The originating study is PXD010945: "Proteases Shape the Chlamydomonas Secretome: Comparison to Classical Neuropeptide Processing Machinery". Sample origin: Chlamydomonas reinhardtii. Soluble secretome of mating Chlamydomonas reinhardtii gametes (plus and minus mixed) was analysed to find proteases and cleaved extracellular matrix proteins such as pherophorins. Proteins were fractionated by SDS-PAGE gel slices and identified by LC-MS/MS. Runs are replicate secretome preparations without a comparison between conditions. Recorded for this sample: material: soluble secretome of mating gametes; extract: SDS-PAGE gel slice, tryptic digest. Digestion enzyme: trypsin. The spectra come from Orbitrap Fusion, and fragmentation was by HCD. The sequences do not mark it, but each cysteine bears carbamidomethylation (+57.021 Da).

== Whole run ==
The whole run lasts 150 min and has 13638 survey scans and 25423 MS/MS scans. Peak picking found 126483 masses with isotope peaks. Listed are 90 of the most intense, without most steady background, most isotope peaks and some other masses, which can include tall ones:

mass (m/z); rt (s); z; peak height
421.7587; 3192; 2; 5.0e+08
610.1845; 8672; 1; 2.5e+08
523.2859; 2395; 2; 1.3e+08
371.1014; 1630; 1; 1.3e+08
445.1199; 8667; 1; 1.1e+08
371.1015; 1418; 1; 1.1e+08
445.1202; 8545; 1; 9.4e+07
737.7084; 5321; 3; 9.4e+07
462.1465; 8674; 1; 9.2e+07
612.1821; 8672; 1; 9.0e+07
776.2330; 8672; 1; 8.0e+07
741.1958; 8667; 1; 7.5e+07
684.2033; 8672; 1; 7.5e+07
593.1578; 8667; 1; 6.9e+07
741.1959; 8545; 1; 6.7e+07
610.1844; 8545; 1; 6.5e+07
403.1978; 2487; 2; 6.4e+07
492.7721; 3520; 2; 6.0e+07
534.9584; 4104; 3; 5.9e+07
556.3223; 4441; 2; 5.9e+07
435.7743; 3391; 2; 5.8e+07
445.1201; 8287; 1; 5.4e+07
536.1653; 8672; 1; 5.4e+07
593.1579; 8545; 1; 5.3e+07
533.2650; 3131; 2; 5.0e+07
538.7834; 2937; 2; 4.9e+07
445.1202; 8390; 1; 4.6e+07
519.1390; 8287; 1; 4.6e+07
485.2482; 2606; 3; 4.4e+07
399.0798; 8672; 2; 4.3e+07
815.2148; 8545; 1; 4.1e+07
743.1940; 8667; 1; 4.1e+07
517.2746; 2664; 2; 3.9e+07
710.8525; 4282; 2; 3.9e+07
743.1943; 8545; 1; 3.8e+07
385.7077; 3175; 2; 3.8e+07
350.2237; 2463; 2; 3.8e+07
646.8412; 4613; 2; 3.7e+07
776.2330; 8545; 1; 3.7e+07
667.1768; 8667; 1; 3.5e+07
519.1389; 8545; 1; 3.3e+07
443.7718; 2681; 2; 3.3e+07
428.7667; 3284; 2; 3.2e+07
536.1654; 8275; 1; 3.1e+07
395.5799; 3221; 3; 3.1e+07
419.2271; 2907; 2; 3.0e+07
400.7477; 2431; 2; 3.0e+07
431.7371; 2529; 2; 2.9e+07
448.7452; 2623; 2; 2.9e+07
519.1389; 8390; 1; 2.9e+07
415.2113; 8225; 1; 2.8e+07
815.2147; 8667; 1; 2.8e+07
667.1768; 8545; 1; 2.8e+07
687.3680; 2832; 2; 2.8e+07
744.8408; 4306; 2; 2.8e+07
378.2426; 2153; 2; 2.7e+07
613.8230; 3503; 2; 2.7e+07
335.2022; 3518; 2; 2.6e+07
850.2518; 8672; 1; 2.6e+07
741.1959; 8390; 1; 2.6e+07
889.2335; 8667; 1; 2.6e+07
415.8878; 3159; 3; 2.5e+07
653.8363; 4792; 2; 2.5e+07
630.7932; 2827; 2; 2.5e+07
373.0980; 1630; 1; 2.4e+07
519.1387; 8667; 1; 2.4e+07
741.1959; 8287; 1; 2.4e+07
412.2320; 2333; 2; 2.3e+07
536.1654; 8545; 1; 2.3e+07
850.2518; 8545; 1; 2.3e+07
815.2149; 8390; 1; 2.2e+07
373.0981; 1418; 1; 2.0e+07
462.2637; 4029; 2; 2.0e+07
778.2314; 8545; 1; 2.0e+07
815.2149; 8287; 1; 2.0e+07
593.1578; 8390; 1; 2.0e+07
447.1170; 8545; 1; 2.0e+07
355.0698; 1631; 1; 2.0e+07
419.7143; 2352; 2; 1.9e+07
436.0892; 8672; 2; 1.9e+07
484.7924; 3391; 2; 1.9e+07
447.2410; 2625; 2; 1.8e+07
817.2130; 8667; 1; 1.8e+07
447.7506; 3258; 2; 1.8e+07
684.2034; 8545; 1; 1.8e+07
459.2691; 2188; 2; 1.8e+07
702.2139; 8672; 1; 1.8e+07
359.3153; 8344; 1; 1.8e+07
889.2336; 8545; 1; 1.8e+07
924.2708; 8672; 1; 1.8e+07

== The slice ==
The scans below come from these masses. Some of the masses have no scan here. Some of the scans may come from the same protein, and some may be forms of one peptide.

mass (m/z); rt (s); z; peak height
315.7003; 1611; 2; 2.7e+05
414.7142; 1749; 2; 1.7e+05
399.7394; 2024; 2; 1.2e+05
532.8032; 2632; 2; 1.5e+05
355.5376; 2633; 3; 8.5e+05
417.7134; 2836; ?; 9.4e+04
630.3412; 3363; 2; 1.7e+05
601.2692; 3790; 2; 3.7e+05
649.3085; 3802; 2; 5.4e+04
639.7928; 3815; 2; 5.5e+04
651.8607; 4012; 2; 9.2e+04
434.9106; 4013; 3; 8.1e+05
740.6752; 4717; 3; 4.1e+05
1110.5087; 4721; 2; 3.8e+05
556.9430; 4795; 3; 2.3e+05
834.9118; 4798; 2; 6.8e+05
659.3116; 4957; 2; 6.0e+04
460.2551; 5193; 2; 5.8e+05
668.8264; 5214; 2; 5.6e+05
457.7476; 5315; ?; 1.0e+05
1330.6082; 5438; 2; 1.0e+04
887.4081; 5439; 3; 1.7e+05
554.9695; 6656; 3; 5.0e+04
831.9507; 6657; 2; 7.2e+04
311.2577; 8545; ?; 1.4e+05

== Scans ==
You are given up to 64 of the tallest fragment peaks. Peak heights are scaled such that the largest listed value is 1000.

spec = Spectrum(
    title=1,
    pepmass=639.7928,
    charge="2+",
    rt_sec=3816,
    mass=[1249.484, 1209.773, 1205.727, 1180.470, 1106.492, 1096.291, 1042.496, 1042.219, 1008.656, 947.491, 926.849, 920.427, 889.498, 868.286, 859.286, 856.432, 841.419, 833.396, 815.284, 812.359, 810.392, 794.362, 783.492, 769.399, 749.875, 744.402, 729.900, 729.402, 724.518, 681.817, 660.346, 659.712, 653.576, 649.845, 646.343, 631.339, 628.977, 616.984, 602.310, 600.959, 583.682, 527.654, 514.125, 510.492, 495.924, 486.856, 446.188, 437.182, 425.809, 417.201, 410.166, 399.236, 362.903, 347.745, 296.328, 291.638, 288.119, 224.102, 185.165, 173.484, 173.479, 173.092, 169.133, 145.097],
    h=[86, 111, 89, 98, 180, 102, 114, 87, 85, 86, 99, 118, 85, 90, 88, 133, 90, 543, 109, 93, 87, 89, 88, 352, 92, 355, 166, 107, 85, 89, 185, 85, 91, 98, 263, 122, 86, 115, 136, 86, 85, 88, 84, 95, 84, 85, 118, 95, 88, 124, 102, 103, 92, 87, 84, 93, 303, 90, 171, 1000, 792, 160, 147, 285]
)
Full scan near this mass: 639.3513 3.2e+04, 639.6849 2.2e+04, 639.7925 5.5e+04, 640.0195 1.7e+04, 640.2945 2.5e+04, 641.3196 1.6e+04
Proposed peptide: TADASPWLDM[Oxidation]R (prob. 0.99)
Source protein: Sulfotransferase (CHLRE_09g401960v5, A0A2K3DF43)
Labelled peaks: 833.396 -> y6+; 769.399 -> y6-CH4SO+; 288.119 -> b3+; 145.097 -> a2+; 1106.492 -> y9+; 173.092 -> b2+; 856.432 -> y7-CH4SO+; 417.201 -> y6++; 446.188 -> b5+; 920.427 -> y7+; 1042.496 -> y9-CH4SO+; 437.182 -> y3+

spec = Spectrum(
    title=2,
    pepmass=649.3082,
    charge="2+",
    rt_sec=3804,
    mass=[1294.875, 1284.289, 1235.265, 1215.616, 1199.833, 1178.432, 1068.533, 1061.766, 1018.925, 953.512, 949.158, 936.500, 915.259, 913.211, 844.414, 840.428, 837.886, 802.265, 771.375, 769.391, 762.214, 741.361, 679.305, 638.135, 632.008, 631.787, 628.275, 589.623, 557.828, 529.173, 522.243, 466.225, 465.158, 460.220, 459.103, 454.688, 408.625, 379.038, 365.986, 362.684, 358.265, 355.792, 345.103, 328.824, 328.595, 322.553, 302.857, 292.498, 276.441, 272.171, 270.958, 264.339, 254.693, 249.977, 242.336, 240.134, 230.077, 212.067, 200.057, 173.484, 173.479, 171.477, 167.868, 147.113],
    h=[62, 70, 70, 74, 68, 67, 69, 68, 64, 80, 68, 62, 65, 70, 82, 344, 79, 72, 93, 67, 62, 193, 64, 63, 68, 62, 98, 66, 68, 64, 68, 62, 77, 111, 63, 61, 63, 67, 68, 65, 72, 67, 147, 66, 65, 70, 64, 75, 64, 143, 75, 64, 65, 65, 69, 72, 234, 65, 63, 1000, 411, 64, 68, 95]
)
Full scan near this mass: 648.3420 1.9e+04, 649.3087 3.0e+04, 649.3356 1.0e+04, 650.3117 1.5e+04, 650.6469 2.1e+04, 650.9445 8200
Proposed peptide: NDDIVICSYAK (prob. 0.99)
Source protein: Sulfotransferase (CHLRE_09g401960v5, A0A2K3DF43)
Labelled peaks: 840.428 -> y7+; 230.077 -> b2+; 741.361 -> y6+; 345.103 -> b3+; 460.220 -> internal-VICS; 628.275 -> y5+; 147.113 -> y1+; 953.512 -> y8+; 1068.533 -> y9+; 212.067 -> b2-H2O+

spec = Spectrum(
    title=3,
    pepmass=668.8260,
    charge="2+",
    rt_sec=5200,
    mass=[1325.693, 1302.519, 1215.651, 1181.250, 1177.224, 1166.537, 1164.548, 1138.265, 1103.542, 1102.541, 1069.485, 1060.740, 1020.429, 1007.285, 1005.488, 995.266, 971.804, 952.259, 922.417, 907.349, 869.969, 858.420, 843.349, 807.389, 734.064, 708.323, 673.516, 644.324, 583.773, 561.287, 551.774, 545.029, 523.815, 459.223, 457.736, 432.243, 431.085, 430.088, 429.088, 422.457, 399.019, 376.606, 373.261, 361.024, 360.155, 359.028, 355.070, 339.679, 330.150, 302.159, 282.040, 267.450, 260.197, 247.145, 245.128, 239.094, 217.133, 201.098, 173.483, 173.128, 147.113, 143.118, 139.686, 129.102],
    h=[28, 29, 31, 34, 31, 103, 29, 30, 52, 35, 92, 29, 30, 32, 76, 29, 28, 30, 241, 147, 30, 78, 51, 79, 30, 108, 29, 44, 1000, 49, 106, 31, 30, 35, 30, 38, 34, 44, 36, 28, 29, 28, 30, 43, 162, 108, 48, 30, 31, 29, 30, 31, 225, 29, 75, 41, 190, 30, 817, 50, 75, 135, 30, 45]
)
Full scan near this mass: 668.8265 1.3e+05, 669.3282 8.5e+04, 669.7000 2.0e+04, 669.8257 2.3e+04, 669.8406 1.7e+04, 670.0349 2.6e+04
Proposed peptide: GLPFDVM[Oxidation]EGDIK (prob. 0.99)
Source protein: RRM domain-containing protein (CHLRE_17g741850v5, A8JE98)
Labelled peaks: 583.773 -> y10++; 922.417 -> y8+; 260.197 -> y2+; 360.155 -> internal-PFD; 143.118 -> a2+; 708.323 -> y6+; 551.774 -> y10-CH4SO++; 1166.537 -> y10+; 1069.485 -> y9+; 807.389 -> y7+; 858.420 -> y8-CH4SO+; 1005.488 -> y9-CH4SO+; 147.113 -> y1+; 561.287 -> y5+; 129.102 -> y1-H2O+; 644.324 -> y6-CH4SO+; 432.243 -> y4+; 1102.541 -> y10-CH4SO+; 459.223 -> internal-PFDV

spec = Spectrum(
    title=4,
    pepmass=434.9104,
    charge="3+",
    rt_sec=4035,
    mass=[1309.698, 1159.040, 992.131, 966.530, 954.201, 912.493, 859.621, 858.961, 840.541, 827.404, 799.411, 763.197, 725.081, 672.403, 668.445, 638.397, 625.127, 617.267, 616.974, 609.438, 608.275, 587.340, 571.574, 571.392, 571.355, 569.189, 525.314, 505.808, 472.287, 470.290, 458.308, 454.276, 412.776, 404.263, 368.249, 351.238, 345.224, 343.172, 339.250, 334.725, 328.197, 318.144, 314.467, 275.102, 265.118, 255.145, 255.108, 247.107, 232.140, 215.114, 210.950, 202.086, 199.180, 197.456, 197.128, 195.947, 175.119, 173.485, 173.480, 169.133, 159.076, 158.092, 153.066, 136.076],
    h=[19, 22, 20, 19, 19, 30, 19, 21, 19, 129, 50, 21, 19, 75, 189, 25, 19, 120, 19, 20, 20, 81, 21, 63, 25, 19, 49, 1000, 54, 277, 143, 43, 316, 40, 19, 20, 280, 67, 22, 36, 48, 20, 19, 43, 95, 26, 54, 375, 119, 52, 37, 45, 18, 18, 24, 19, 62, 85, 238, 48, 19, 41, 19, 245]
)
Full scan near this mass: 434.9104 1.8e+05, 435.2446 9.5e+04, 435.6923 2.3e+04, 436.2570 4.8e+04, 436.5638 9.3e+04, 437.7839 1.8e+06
Proposed peptide: EYADRPLLLGR (prob. 0.99)
Source protein: peptidylprolyl isomerase (CHLRE_03g189800v5, A8IRU6)
Labelled peaks: 505.808 -> y9++; 412.776 -> y7++; 345.224 -> y3+; 470.290 -> y8++; 136.076 -> immonium Y; 668.445 -> y6+; 458.308 -> y4+; 827.404 -> b7-H2O+; 617.267 -> b5-H2O+; 232.140 -> y2+; 265.118 -> a2+; 587.340 -> y10++; 343.172 -> internal-ADR; 571.392 -> y5+; 175.119 -> y1+; 215.114 -> y2-NH3+; 328.197 -> y3-NH3+; 275.102 -> b2-H2O+; 158.092 -> y1-NH3+; 404.263 -> y7-NH3++; 334.725 -> y6++; 318.144 -> b5++

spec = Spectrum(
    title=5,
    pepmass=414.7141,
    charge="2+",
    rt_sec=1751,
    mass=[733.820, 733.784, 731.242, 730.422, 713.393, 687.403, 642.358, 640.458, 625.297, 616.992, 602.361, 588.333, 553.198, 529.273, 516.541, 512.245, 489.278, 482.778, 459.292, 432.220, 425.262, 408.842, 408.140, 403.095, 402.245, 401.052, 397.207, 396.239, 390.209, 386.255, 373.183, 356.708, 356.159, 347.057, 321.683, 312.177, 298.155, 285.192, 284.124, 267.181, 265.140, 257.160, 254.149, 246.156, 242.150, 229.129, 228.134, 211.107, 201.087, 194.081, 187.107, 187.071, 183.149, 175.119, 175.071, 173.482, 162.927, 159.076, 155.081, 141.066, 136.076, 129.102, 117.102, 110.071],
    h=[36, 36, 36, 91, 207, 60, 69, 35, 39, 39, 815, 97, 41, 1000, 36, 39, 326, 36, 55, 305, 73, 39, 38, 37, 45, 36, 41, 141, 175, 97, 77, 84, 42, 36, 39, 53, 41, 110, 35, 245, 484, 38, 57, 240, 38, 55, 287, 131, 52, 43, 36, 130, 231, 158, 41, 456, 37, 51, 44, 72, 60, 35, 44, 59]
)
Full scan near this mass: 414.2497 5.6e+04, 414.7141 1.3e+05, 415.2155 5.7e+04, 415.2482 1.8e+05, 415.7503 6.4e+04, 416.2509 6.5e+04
Proposed peptide: ADLPGEAR (prob. 0.98)
Source protein: Sulfotransferase (CHLRE_09g401960v5, A0A2K3DF43)
Labelled peaks: 529.273 -> y5+; 265.140 -> y5++; 432.220 -> y4+; 246.156 -> y2+; 175.119 -> y1+; 187.071 -> b2+; 642.358 -> y6+; 229.129 -> y2-NH3+; 159.076 -> a2+; 397.207 -> b4+; 321.683 -> y6++; 512.245 -> y5-NH3+; 284.124 -> internal-PGE

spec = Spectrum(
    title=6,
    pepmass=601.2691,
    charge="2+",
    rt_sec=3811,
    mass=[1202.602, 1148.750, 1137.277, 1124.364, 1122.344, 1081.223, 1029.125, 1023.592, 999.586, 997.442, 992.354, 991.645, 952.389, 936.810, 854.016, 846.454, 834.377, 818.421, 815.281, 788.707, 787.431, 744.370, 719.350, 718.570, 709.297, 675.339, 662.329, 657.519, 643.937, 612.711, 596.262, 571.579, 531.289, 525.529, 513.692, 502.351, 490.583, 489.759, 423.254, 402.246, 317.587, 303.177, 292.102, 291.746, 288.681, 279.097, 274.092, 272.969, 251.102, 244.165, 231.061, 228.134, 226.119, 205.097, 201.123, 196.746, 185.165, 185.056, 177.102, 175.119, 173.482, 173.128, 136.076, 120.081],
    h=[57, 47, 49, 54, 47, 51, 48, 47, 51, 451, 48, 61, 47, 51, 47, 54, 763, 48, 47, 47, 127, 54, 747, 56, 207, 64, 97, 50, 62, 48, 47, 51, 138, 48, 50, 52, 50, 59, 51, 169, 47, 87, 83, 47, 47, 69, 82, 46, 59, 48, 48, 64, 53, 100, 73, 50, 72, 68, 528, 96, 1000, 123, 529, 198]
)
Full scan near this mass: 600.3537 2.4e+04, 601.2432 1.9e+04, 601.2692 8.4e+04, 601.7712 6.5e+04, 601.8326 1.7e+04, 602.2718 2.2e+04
Proposed peptide: GFYDGMEVQR (prob. 0.99)
Source protein: peptidylprolyl isomerase (CHLRE_03g189800v5, A8IRU6)
Labelled peaks: 834.377 -> y7+; 719.350 -> y6+; 136.076 -> immonium Y; 177.102 -> a2+; 997.442 -> y8+; 120.081 -> immonium F; 402.246 -> y3+; 531.289 -> y4+; 205.097 -> b2+; 662.329 -> y5+; 175.119 -> y1+; 303.177 -> y2+; 279.097 -> internal-YD; 228.134 -> internal-VQ; 251.102 -> internal-YD-CO

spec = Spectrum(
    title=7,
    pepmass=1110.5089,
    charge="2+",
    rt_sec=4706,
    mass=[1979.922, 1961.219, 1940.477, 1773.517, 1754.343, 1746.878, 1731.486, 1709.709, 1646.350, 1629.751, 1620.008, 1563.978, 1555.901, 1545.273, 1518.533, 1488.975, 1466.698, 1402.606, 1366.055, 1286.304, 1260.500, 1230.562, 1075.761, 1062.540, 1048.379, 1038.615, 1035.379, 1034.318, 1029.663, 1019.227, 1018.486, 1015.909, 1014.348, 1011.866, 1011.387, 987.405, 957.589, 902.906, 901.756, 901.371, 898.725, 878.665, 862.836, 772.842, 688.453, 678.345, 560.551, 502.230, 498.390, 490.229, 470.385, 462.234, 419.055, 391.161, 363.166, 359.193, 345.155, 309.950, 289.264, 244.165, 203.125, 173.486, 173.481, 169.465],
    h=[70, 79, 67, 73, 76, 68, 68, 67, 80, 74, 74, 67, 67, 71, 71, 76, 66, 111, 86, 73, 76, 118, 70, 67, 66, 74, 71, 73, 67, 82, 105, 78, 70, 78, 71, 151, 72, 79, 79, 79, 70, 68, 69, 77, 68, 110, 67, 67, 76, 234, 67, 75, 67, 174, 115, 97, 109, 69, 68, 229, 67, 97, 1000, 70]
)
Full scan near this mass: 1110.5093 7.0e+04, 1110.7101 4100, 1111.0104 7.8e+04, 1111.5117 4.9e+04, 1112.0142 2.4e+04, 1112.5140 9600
Proposed peptide: ADGFVVQTGDPDGPADGYVDPK (prob. 0.90)
Source protein: peptidylprolyl isomerase (CHLRE_03g189800v5, A8IRU6)
Labelled peaks: 490.229 -> b5+; 244.165 -> y2+; 391.161 -> b4+; 1230.562 -> y12+; 363.166 -> a4+; 1402.606 -> y14+; 678.345 -> y6+; 1018.486 -> y10+; 359.193 -> y3+; 462.234 -> a5+

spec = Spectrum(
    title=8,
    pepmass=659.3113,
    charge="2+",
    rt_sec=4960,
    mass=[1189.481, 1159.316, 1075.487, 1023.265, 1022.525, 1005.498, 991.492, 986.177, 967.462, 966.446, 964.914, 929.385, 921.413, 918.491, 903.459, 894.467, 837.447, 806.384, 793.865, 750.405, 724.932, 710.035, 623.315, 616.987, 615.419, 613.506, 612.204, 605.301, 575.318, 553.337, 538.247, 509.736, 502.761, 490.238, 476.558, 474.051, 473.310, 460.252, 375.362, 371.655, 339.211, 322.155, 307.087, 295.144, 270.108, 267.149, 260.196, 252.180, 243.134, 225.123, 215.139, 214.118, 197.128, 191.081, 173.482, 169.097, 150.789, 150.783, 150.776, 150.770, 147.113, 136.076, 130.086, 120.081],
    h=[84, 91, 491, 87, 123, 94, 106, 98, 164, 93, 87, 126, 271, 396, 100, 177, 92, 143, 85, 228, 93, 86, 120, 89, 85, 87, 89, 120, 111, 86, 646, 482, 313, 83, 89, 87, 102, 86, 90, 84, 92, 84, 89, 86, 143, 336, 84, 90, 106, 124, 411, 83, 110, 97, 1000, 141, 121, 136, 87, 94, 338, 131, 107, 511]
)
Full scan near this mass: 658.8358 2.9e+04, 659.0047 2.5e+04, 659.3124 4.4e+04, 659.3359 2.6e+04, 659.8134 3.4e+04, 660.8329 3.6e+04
Proposed peptide: ELGPDCAEWLK (prob. 0.99)
Source protein: Sulfotransferase (CHLRE_09g401960v5, A0A2K3DF43)
Labelled peaks: 538.247 -> y9++; 1075.487 -> y9+; 509.736 -> y8++; 215.139 -> a2+; 147.113 -> y1+; 921.413 -> y7+; 270.108 -> internal-GPD; 806.384 -> y6+; 225.123 -> b2-H2O+; 575.318 -> y4+; 130.086 -> y1-NH3+; 243.134 -> b2+; 260.196 -> y2+

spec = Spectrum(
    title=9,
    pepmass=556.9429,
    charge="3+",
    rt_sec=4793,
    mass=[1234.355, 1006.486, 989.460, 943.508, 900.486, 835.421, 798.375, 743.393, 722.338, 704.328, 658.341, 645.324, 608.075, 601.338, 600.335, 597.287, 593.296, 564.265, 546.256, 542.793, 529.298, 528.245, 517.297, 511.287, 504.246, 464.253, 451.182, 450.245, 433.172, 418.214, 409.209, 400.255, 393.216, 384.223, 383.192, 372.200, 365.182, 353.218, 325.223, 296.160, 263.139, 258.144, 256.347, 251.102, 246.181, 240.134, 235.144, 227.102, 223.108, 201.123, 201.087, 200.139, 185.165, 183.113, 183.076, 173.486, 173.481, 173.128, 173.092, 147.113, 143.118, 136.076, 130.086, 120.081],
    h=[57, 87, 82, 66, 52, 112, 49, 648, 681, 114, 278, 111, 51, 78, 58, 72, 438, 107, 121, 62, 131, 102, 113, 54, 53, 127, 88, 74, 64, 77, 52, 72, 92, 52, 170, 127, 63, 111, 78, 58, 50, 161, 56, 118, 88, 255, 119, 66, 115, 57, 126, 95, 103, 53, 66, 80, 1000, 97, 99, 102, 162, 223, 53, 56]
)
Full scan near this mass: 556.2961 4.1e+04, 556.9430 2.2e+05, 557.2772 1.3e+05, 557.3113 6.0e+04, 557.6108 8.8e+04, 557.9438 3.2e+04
Proposed peptide: EALSYVGNIEEAM[Oxidation]VK (prob. 0.99)
Source protein: peptidylprolyl isomerase (CHLRE_03g189800v5, A8IRU6)
Labelled peaks: 722.338 -> y6+; 593.296 -> y5+; 658.341 -> y6-CH4SO+; 136.076 -> immonium Y; 383.192 -> b4-H2O+; 529.298 -> y5-CH4SO+; 464.253 -> y4+; 201.087 -> b2+; 546.256 -> b5-H2O+; 704.328 -> y6-H2O+; 835.421 -> y7+; 645.324 -> b6-H2O+; 564.265 -> b5+; 147.113 -> y1+; 173.092 -> a2+; 393.216 -> y3+; 246.181 -> y2+; 1006.486 -> y9+; 989.460 -> y9-NH3+; 418.214 -> y7++; 400.255 -> y4-CH4SO+; 183.076 -> b2-H2O+; 296.160 -> b3-H2O+; 130.086 -> y1-NH3+; 384.223 -> internal-VGNI; 409.209 -> y7-H2O++

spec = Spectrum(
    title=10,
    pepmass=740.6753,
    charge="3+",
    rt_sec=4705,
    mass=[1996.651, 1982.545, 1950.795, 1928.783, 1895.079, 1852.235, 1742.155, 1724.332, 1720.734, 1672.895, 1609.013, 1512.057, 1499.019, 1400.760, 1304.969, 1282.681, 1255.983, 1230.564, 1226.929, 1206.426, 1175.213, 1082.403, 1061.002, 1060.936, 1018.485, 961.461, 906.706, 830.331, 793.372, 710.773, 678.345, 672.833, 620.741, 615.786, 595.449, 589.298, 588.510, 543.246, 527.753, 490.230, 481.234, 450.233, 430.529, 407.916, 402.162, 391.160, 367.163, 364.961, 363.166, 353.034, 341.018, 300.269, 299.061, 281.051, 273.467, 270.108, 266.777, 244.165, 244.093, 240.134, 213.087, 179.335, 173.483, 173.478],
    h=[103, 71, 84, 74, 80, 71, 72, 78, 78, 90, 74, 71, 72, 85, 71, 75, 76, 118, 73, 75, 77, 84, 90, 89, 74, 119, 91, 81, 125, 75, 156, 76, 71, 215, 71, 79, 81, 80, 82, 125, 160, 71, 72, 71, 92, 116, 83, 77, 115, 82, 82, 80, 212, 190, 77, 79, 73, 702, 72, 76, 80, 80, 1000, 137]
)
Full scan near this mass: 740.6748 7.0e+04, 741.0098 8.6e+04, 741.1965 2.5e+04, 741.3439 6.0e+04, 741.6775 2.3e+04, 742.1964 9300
Same neutral mass as scan 7, at another charge and at about the same time. Shared peaks include that scan's b4+, b5+, y2+, y6+, y10+ and y12+.
Proposed peptide: ADGFVVQTGDPDGPADGYVDPK (prob. 0.90)
Source protein: peptidylprolyl isomerase (CHLRE_03g189800v5, A8IRU6)
Labelled peaks: 244.165 -> y2+; 615.786 -> y12++; 481.234 -> y9++; 678.345 -> y6+; 793.372 -> y7+; 490.230 -> b5+; 961.461 -> y9+; 1230.564 -> y12+; 391.160 -> b4+; 363.166 -> a4+; 402.162 -> internal-QTGD; 367.163 -> internal-PDGP; 589.298 -> b6+; 270.108 -> internal-GDP; 1018.485 -> y10+; 244.093 -> b3+

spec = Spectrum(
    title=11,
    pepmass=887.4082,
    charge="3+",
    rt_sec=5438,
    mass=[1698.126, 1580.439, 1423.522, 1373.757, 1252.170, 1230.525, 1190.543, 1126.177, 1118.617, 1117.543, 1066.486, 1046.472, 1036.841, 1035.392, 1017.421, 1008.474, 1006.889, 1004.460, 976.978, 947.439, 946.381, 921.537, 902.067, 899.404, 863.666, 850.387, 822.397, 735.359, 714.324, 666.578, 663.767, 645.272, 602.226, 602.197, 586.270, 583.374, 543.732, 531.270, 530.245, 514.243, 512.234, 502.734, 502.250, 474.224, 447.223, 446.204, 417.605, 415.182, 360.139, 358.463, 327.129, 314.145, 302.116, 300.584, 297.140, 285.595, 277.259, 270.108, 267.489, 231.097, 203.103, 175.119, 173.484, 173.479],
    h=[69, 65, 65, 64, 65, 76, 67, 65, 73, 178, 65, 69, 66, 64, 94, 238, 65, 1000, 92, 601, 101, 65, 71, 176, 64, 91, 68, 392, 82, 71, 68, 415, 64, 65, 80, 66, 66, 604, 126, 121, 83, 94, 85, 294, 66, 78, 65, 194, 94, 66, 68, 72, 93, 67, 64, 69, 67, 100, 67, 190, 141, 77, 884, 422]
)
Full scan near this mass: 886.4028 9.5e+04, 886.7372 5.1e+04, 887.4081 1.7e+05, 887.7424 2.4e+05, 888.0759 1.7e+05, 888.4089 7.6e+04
Proposed peptide: TEEGLDPGM[Oxidation]AGGVQGQIGPDGFPCVR (prob. 0.99)
Source protein: RRM domain-containing protein (CHLRE_17g741850v5, A8JE98)
Labelled peaks: 1004.460 -> y9+; 531.270 -> y4+; 947.439 -> y8+; 645.272 -> b6+; 735.359 -> y6+; 474.224 -> y8++; 1008.474 -> y20++; 415.182 -> internal-EGLD; 231.097 -> b2+; 1117.543 -> y10+; 203.103 -> a2+; 530.245 -> b5+; 514.243 -> y4-NH3+; 946.381 -> b9+; 270.108 -> internal-DPG; 1017.421 -> b10+; 360.139 -> b3+; 502.734 -> y9++; 302.116 -> internal-PGM[Oxidation]; 850.387 -> y7+; 502.250 -> a5+; 512.234 -> b5-H2O+; 175.119 -> y1+; 1230.525 -> b13+; 314.145 -> internal-QGQ; 822.397 -> y16++; 327.129 -> internal-GPDG

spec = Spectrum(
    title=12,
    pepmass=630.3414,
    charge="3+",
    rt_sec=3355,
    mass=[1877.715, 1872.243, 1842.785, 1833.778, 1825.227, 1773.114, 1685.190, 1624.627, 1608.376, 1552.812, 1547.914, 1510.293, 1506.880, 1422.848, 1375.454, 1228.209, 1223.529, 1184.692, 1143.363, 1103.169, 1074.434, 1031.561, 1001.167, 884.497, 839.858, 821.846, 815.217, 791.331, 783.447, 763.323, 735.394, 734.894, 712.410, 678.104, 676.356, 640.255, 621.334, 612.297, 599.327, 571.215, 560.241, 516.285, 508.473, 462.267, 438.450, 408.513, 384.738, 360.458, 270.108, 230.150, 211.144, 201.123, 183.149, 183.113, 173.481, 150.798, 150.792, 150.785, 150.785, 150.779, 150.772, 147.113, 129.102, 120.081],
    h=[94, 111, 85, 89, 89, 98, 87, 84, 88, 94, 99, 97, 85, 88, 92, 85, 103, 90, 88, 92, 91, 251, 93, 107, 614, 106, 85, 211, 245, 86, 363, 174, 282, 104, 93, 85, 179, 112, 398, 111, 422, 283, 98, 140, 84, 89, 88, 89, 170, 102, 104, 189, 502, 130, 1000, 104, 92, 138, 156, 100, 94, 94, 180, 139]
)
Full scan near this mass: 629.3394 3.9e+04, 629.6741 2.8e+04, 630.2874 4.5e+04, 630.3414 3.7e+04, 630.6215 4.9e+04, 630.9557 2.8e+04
Proposed peptide: unassigned

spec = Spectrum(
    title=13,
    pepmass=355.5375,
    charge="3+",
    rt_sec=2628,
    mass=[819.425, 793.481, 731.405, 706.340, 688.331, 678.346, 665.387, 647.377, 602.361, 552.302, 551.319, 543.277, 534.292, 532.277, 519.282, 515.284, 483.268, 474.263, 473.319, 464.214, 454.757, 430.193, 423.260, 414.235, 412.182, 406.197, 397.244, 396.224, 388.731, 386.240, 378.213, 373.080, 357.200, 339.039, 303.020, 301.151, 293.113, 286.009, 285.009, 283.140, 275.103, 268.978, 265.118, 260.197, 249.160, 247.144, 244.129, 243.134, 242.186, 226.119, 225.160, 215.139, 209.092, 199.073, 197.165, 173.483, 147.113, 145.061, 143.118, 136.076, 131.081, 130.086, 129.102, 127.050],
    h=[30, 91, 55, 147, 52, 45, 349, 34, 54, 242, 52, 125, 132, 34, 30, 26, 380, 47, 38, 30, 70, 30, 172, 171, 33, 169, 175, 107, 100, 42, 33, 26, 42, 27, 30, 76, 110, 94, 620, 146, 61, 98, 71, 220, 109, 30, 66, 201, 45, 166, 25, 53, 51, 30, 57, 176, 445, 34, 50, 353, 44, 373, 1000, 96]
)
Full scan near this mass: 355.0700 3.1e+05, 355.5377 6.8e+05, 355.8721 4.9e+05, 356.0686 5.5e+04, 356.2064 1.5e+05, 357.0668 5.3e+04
Proposed peptide: VGDKIEYIK (prob. 0.99)
Source protein: peptidylprolyl isomerase (CHLRE_03g189800v5, A8IRU6)
Labelled peaks: 129.102 -> a2+; 147.113 -> y1+; 483.268 -> y8++; 130.086 -> y1-NH3+; 136.076 -> immonium Y; 665.387 -> y5+; 552.302 -> y4+; 260.197 -> y2+; 243.134 -> internal-IE; 397.244 -> y6++; 423.260 -> y3+; 414.235 -> internal-GDKI; 406.197 -> internal-IEY; 534.292 -> y4-H2O+; 293.113 -> internal-EY; 388.731 -> y6-NH3++; 793.481 -> y6+; 301.151 -> internal-GDK; 265.118 -> internal-EY-CO; 454.757 -> y7++; 244.129 -> a3+; 275.103 -> internal-EY-H2O; 215.139 -> internal-IE-CO; 474.263 -> y8-H2O++; 242.186 -> y2-H2O+; 647.377 -> y5-H2O+; 519.282 -> internal-IEYI

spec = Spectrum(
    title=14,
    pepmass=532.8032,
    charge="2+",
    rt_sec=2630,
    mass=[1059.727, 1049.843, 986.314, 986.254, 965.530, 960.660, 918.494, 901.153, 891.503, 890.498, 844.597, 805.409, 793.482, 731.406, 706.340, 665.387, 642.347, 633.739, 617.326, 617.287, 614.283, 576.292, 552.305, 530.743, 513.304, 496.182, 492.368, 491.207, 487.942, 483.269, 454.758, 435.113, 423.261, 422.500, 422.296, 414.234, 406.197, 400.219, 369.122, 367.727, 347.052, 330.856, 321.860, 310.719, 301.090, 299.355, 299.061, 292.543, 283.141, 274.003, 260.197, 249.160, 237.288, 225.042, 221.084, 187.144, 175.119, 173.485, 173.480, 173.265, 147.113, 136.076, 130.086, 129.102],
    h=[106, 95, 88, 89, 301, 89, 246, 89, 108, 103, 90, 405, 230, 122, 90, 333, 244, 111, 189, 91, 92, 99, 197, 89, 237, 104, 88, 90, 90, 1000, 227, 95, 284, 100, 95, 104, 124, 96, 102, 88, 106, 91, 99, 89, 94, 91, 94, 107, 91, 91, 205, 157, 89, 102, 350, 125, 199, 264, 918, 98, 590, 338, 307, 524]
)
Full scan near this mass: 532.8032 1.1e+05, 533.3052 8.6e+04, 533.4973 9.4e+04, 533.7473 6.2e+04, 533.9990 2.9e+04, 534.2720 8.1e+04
The same neutral mass as scan 13, in a different charge state and at about the same time. The peaks in common include scan 13's y1+, y2+, y3+, y4+, y5+, y6+, y7++ and y8++.
Proposed peptide: VGDKIEYIK (prob. 0.99)
Source protein: peptidylprolyl isomerase (CHLRE_03g189800v5, A8IRU6)
Labelled peaks: 483.269 -> y8++; 147.113 -> y1+; 129.102 -> a2+; 805.409 -> b7+; 136.076 -> immonium Y; 665.387 -> y5+; 130.086 -> y1-NH3+; 965.530 -> y8+; 423.261 -> y3+; 918.494 -> b8+; 642.347 -> b6+; 513.304 -> b5+; 793.482 -> y6+; 454.758 -> y7++; 260.197 -> y2+; 552.305 -> y4+; 406.197 -> internal-IEY; 891.503 -> y7-H2O+ iso1; 414.234 -> internal-GDKI; 890.498 -> y7-H2O+; 400.219 -> b4+

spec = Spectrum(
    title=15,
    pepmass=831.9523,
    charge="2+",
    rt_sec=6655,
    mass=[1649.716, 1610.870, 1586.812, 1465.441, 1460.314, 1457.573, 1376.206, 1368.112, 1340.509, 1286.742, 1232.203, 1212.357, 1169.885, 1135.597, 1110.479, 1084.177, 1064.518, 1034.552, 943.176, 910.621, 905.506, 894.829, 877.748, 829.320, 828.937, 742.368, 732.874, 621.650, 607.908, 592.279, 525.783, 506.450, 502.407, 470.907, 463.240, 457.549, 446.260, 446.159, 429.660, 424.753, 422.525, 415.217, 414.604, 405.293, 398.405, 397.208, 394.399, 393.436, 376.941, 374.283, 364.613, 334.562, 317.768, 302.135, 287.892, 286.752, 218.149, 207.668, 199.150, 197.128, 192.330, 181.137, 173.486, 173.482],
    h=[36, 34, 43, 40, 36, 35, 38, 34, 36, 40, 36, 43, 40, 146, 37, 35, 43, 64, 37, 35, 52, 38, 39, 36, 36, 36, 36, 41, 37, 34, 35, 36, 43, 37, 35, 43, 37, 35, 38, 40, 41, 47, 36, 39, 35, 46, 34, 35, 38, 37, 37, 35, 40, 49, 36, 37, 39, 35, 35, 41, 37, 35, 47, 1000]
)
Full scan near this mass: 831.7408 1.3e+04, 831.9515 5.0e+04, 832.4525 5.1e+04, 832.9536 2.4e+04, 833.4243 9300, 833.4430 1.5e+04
Proposed peptide: LTEALTEFQAIVEAK (prob. 0.90)
Source protein: peptidylprolyl isomerase (CHLRE_03g189800v5, A8IRU6)
Labelled peaks: 1135.597 -> y10+; 1034.552 -> y9+; 905.506 -> y8+; 415.217 -> b4+; 397.208 -> b4-H2O+; 197.128 -> b2-H2O+; 218.149 -> y2+; 446.260 -> y4+

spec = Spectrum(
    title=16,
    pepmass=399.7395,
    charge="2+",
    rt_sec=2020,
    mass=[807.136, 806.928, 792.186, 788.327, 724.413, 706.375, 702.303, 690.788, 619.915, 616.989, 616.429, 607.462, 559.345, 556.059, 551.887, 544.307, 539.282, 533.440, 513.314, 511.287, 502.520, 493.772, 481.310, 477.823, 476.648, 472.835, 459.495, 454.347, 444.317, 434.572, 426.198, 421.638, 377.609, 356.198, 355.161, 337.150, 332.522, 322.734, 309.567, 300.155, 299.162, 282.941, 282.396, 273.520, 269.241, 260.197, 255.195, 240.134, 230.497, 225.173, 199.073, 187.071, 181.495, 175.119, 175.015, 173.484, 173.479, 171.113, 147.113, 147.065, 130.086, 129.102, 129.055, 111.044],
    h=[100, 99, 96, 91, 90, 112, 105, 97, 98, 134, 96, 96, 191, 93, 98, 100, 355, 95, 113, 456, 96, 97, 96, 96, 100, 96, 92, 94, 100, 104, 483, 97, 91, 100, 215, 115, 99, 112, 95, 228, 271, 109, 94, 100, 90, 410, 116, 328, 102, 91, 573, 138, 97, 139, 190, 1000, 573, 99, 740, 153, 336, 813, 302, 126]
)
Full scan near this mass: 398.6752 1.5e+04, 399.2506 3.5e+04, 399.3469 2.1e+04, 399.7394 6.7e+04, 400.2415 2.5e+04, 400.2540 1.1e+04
Proposed peptide: [Gln->pyro-Glu]-QKDAIIK (prob. 0.99)
Source protein: peptidylprolyl isomerase (CHLRE_03g189800v5, A8IRU6)
Labelled peaks: 129.102 -> y1-H2O+; 147.113 -> y1+; 426.198 -> b4+; 511.287 -> a5+; 260.197 -> y2+; 539.282 -> b5+; 130.086 -> y1-NH3+; 240.134 -> b2+; 300.155 -> internal-DAI; 355.161 -> b3+; 559.345 -> y5+; 337.150 -> b3-H2O+; 444.317 -> y4+

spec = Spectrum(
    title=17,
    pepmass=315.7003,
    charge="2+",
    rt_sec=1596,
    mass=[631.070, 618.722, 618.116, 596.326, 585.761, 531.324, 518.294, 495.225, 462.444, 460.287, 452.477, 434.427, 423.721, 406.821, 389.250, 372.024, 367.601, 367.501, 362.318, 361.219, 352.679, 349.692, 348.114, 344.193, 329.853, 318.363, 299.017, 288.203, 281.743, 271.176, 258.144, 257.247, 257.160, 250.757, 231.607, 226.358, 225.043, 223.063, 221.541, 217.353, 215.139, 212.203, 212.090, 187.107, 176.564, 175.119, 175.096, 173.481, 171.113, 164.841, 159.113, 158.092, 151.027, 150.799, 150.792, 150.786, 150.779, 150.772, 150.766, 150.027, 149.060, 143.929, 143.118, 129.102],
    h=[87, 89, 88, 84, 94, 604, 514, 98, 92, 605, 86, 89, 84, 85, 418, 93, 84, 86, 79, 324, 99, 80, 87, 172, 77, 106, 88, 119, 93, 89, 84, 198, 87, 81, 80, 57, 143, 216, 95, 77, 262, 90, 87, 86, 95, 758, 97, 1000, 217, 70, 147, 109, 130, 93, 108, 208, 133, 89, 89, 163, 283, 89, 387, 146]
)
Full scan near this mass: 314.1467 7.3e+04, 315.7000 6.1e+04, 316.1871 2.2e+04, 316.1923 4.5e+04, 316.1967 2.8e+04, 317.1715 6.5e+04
Proposed peptide: VAAGKGK (prob. 0.90)
Source protein: Uncharacterized protein (CHLRE_07g351800v5, A8IU95)
Labelled peaks: 460.287 -> y5+; 531.324 -> y6+; 389.250 -> y4+; 143.118 -> a2+; 171.113 -> b2+; 129.102 -> y1-H2O+; 257.160 -> internal-AGK; 187.107 -> y2-NH3+

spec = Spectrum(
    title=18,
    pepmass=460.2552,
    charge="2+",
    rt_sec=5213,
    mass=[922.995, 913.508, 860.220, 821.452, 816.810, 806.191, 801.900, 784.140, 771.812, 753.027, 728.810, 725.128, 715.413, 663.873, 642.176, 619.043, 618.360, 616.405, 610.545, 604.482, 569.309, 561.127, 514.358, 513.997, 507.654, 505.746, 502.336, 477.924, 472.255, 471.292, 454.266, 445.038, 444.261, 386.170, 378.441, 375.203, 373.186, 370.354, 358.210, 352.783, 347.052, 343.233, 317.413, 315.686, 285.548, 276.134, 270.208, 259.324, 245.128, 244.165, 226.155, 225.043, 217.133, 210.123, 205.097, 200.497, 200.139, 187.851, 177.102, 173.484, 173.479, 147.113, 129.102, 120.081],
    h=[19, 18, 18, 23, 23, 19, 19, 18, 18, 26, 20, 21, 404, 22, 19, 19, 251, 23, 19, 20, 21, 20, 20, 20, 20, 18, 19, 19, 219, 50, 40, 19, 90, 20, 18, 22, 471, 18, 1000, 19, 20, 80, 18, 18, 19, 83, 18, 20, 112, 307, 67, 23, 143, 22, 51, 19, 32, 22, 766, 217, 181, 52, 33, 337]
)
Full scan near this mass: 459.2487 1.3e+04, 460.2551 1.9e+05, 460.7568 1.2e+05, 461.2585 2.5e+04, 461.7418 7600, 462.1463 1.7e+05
Proposed peptide: GFPFQVPK (prob. 0.99)
Source protein: peptidylprolyl isomerase (CHLRE_03g189800v5, A8IRU6)
Labelled peaks: 358.210 -> y6++; 177.102 -> a2+; 373.186 -> internal-PFQ; 715.413 -> y6+; 120.081 -> immonium F; 244.165 -> y2+; 618.360 -> y5+; 472.255 -> internal-PFQV; 217.133 -> internal-FP-CO; 245.128 -> internal-FP; 276.134 -> internal-FQ; 343.233 -> y3+; 226.155 -> y2-H2O+; 147.113 -> y1+; 205.097 -> b2+; 471.292 -> y4+; 454.266 -> y4-NH3+; 129.102 -> y1-H2O+; 375.203 -> internal-FQV; 569.309 -> internal-PFQVP

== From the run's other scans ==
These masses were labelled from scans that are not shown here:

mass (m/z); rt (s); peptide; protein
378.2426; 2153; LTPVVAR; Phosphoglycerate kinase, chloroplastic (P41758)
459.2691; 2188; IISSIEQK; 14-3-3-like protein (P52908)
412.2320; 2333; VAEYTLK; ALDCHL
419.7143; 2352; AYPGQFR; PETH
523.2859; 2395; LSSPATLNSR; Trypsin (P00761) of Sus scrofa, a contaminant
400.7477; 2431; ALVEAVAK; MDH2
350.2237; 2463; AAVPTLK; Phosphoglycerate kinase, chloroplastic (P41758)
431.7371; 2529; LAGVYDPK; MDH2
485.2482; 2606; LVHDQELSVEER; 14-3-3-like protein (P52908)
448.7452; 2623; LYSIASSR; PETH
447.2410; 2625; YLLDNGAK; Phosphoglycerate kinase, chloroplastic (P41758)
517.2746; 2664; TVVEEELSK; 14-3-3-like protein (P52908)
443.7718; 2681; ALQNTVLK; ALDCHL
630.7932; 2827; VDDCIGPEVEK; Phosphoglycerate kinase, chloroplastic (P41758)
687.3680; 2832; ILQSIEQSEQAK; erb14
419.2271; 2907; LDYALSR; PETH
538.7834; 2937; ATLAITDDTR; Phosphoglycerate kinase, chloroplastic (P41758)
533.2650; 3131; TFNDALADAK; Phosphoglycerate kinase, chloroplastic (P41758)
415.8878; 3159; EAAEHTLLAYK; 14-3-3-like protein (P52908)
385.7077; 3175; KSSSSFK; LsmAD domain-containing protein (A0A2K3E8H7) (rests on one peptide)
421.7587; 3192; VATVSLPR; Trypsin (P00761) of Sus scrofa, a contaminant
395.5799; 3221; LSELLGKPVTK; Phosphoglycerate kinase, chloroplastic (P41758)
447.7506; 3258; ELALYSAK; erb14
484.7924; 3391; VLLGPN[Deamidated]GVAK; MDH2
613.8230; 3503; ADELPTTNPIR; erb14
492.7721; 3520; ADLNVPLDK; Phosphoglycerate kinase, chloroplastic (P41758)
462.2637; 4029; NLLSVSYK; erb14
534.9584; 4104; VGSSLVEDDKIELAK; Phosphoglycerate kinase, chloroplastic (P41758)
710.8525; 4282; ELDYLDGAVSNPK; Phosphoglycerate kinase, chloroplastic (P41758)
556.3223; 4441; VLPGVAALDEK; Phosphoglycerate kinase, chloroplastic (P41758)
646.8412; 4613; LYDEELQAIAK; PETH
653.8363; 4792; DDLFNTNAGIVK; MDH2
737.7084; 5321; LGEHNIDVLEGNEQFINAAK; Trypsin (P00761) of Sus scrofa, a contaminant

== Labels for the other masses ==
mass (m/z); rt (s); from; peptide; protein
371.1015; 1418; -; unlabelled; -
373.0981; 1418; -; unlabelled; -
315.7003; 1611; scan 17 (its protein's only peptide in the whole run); VAAGKGK; Uncharacterized protein (A8IU95) (rests on one peptide)
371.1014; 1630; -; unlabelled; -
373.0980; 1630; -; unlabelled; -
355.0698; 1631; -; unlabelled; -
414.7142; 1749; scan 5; ADLPGEAR; Sulfotransferase (A0A2K3DF43)
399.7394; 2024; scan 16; [Gln->pyro-Glu]-QKDAIIK; peptidylprolyl isomerase (A8IRU6)
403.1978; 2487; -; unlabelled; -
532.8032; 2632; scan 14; VGDKIEYIK; peptidylprolyl isomerase (A8IRU6)
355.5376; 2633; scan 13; VGDKIEYIK; peptidylprolyl isomerase (A8IRU6)
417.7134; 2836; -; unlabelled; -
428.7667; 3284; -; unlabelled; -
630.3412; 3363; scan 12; unlabelled; -
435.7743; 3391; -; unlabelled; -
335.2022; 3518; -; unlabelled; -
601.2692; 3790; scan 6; GFYDGMEVQR; peptidylprolyl isomerase (A8IRU6)
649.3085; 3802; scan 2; NDDIVICSYAK; Sulfotransferase (A0A2K3DF43)
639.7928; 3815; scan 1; TADASPWLDM[Oxidation]R; Sulfotransferase (A0A2K3DF43)
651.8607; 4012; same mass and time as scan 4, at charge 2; EYADRPLLLGR; peptidylprolyl isomerase (A8IRU6)
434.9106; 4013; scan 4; EYADRPLLLGR; peptidylprolyl isomerase (A8IRU6)
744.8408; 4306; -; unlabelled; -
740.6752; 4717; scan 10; ADGFVVQTGDPDGPADGYVDPK; peptidylprolyl isomerase (A8IRU6)
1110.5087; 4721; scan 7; ADGFVVQTGDPDGPADGYVDPK; peptidylprolyl isomerase (A8IRU6)
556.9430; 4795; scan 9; EALSYVGNIEEAM[Oxidation]VK; peptidylprolyl isomerase (A8IRU6)
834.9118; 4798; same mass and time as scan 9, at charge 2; EALSYVGNIEEAM[Oxidation]VK; peptidylprolyl isomerase (A8IRU6)
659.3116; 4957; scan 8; ELGPDCAEWLK; Sulfotransferase (A0A2K3DF43)
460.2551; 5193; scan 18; GFPFQVPK; peptidylprolyl isomerase (A8IRU6)
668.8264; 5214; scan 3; GLPFDVM[Oxidation]EGDIK; RRM domain-containing protein (A8JE98)
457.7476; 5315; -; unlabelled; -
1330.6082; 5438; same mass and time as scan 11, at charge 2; TEEGLDPGM[Oxidation]AGGVQGQIGPDGFPCVR; RRM domain-containing protein (A8JE98)
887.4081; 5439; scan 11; TEEGLDPGM[Oxidation]AGGVQGQIGPDGFPCVR; RRM domain-containing protein (A8JE98)
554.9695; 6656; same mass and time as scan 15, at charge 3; LTEALTEFQAIVEAK; peptidylprolyl isomerase (A8IRU6)
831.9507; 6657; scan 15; LTEALTEFQAIVEAK; peptidylprolyl isomerase (A8IRU6)
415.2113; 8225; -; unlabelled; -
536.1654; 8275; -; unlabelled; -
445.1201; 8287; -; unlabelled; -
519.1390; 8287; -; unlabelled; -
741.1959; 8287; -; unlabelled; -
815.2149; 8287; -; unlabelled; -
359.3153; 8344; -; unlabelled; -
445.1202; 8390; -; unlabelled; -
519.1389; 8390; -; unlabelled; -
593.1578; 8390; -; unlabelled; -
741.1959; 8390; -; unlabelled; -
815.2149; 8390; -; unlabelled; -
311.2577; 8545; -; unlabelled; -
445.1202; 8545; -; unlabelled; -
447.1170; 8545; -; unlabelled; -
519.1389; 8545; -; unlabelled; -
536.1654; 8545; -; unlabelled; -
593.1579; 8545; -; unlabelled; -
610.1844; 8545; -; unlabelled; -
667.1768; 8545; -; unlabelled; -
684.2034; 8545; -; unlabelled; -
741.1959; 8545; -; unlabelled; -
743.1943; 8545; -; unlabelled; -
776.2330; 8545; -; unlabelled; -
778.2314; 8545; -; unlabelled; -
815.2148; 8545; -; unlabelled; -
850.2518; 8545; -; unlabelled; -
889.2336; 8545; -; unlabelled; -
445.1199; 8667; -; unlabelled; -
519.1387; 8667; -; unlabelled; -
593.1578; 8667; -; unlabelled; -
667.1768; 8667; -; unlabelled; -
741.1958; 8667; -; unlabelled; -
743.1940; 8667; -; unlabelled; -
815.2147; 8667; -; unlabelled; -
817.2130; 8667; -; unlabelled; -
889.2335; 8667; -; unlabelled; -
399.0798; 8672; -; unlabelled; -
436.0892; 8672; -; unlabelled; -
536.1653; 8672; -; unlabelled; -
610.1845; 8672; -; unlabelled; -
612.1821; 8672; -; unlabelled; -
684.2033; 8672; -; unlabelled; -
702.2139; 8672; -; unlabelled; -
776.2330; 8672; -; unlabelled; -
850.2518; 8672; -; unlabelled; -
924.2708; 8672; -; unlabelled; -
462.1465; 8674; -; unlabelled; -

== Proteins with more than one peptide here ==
- Scans 1, 2, 5 and 8: 4 peptides of Sulfotransferase (CHLRE_09g401960v5, A0A2K3DF43). These scans cover residues 27-37, 60-70, 199-206 and 283-293 of its 304 residues.
- Scans 3 and 11: 2 peptides of RRM domain-containing protein (CHLRE_17g741850v5, A8JE98). These scans cover residues 6-31 and 34-45 of its 295 residues.
- Scans 4, 6, 7, 9, 10, 13, 14, 15, 16 and 18: 8 peptides of peptidylprolyl isomerase (CHLRE_03g189800v5, A8IRU6). These scans cover residues 137-143, 160-174, 185-218, 262-293 and 393-401 of its 413 residues.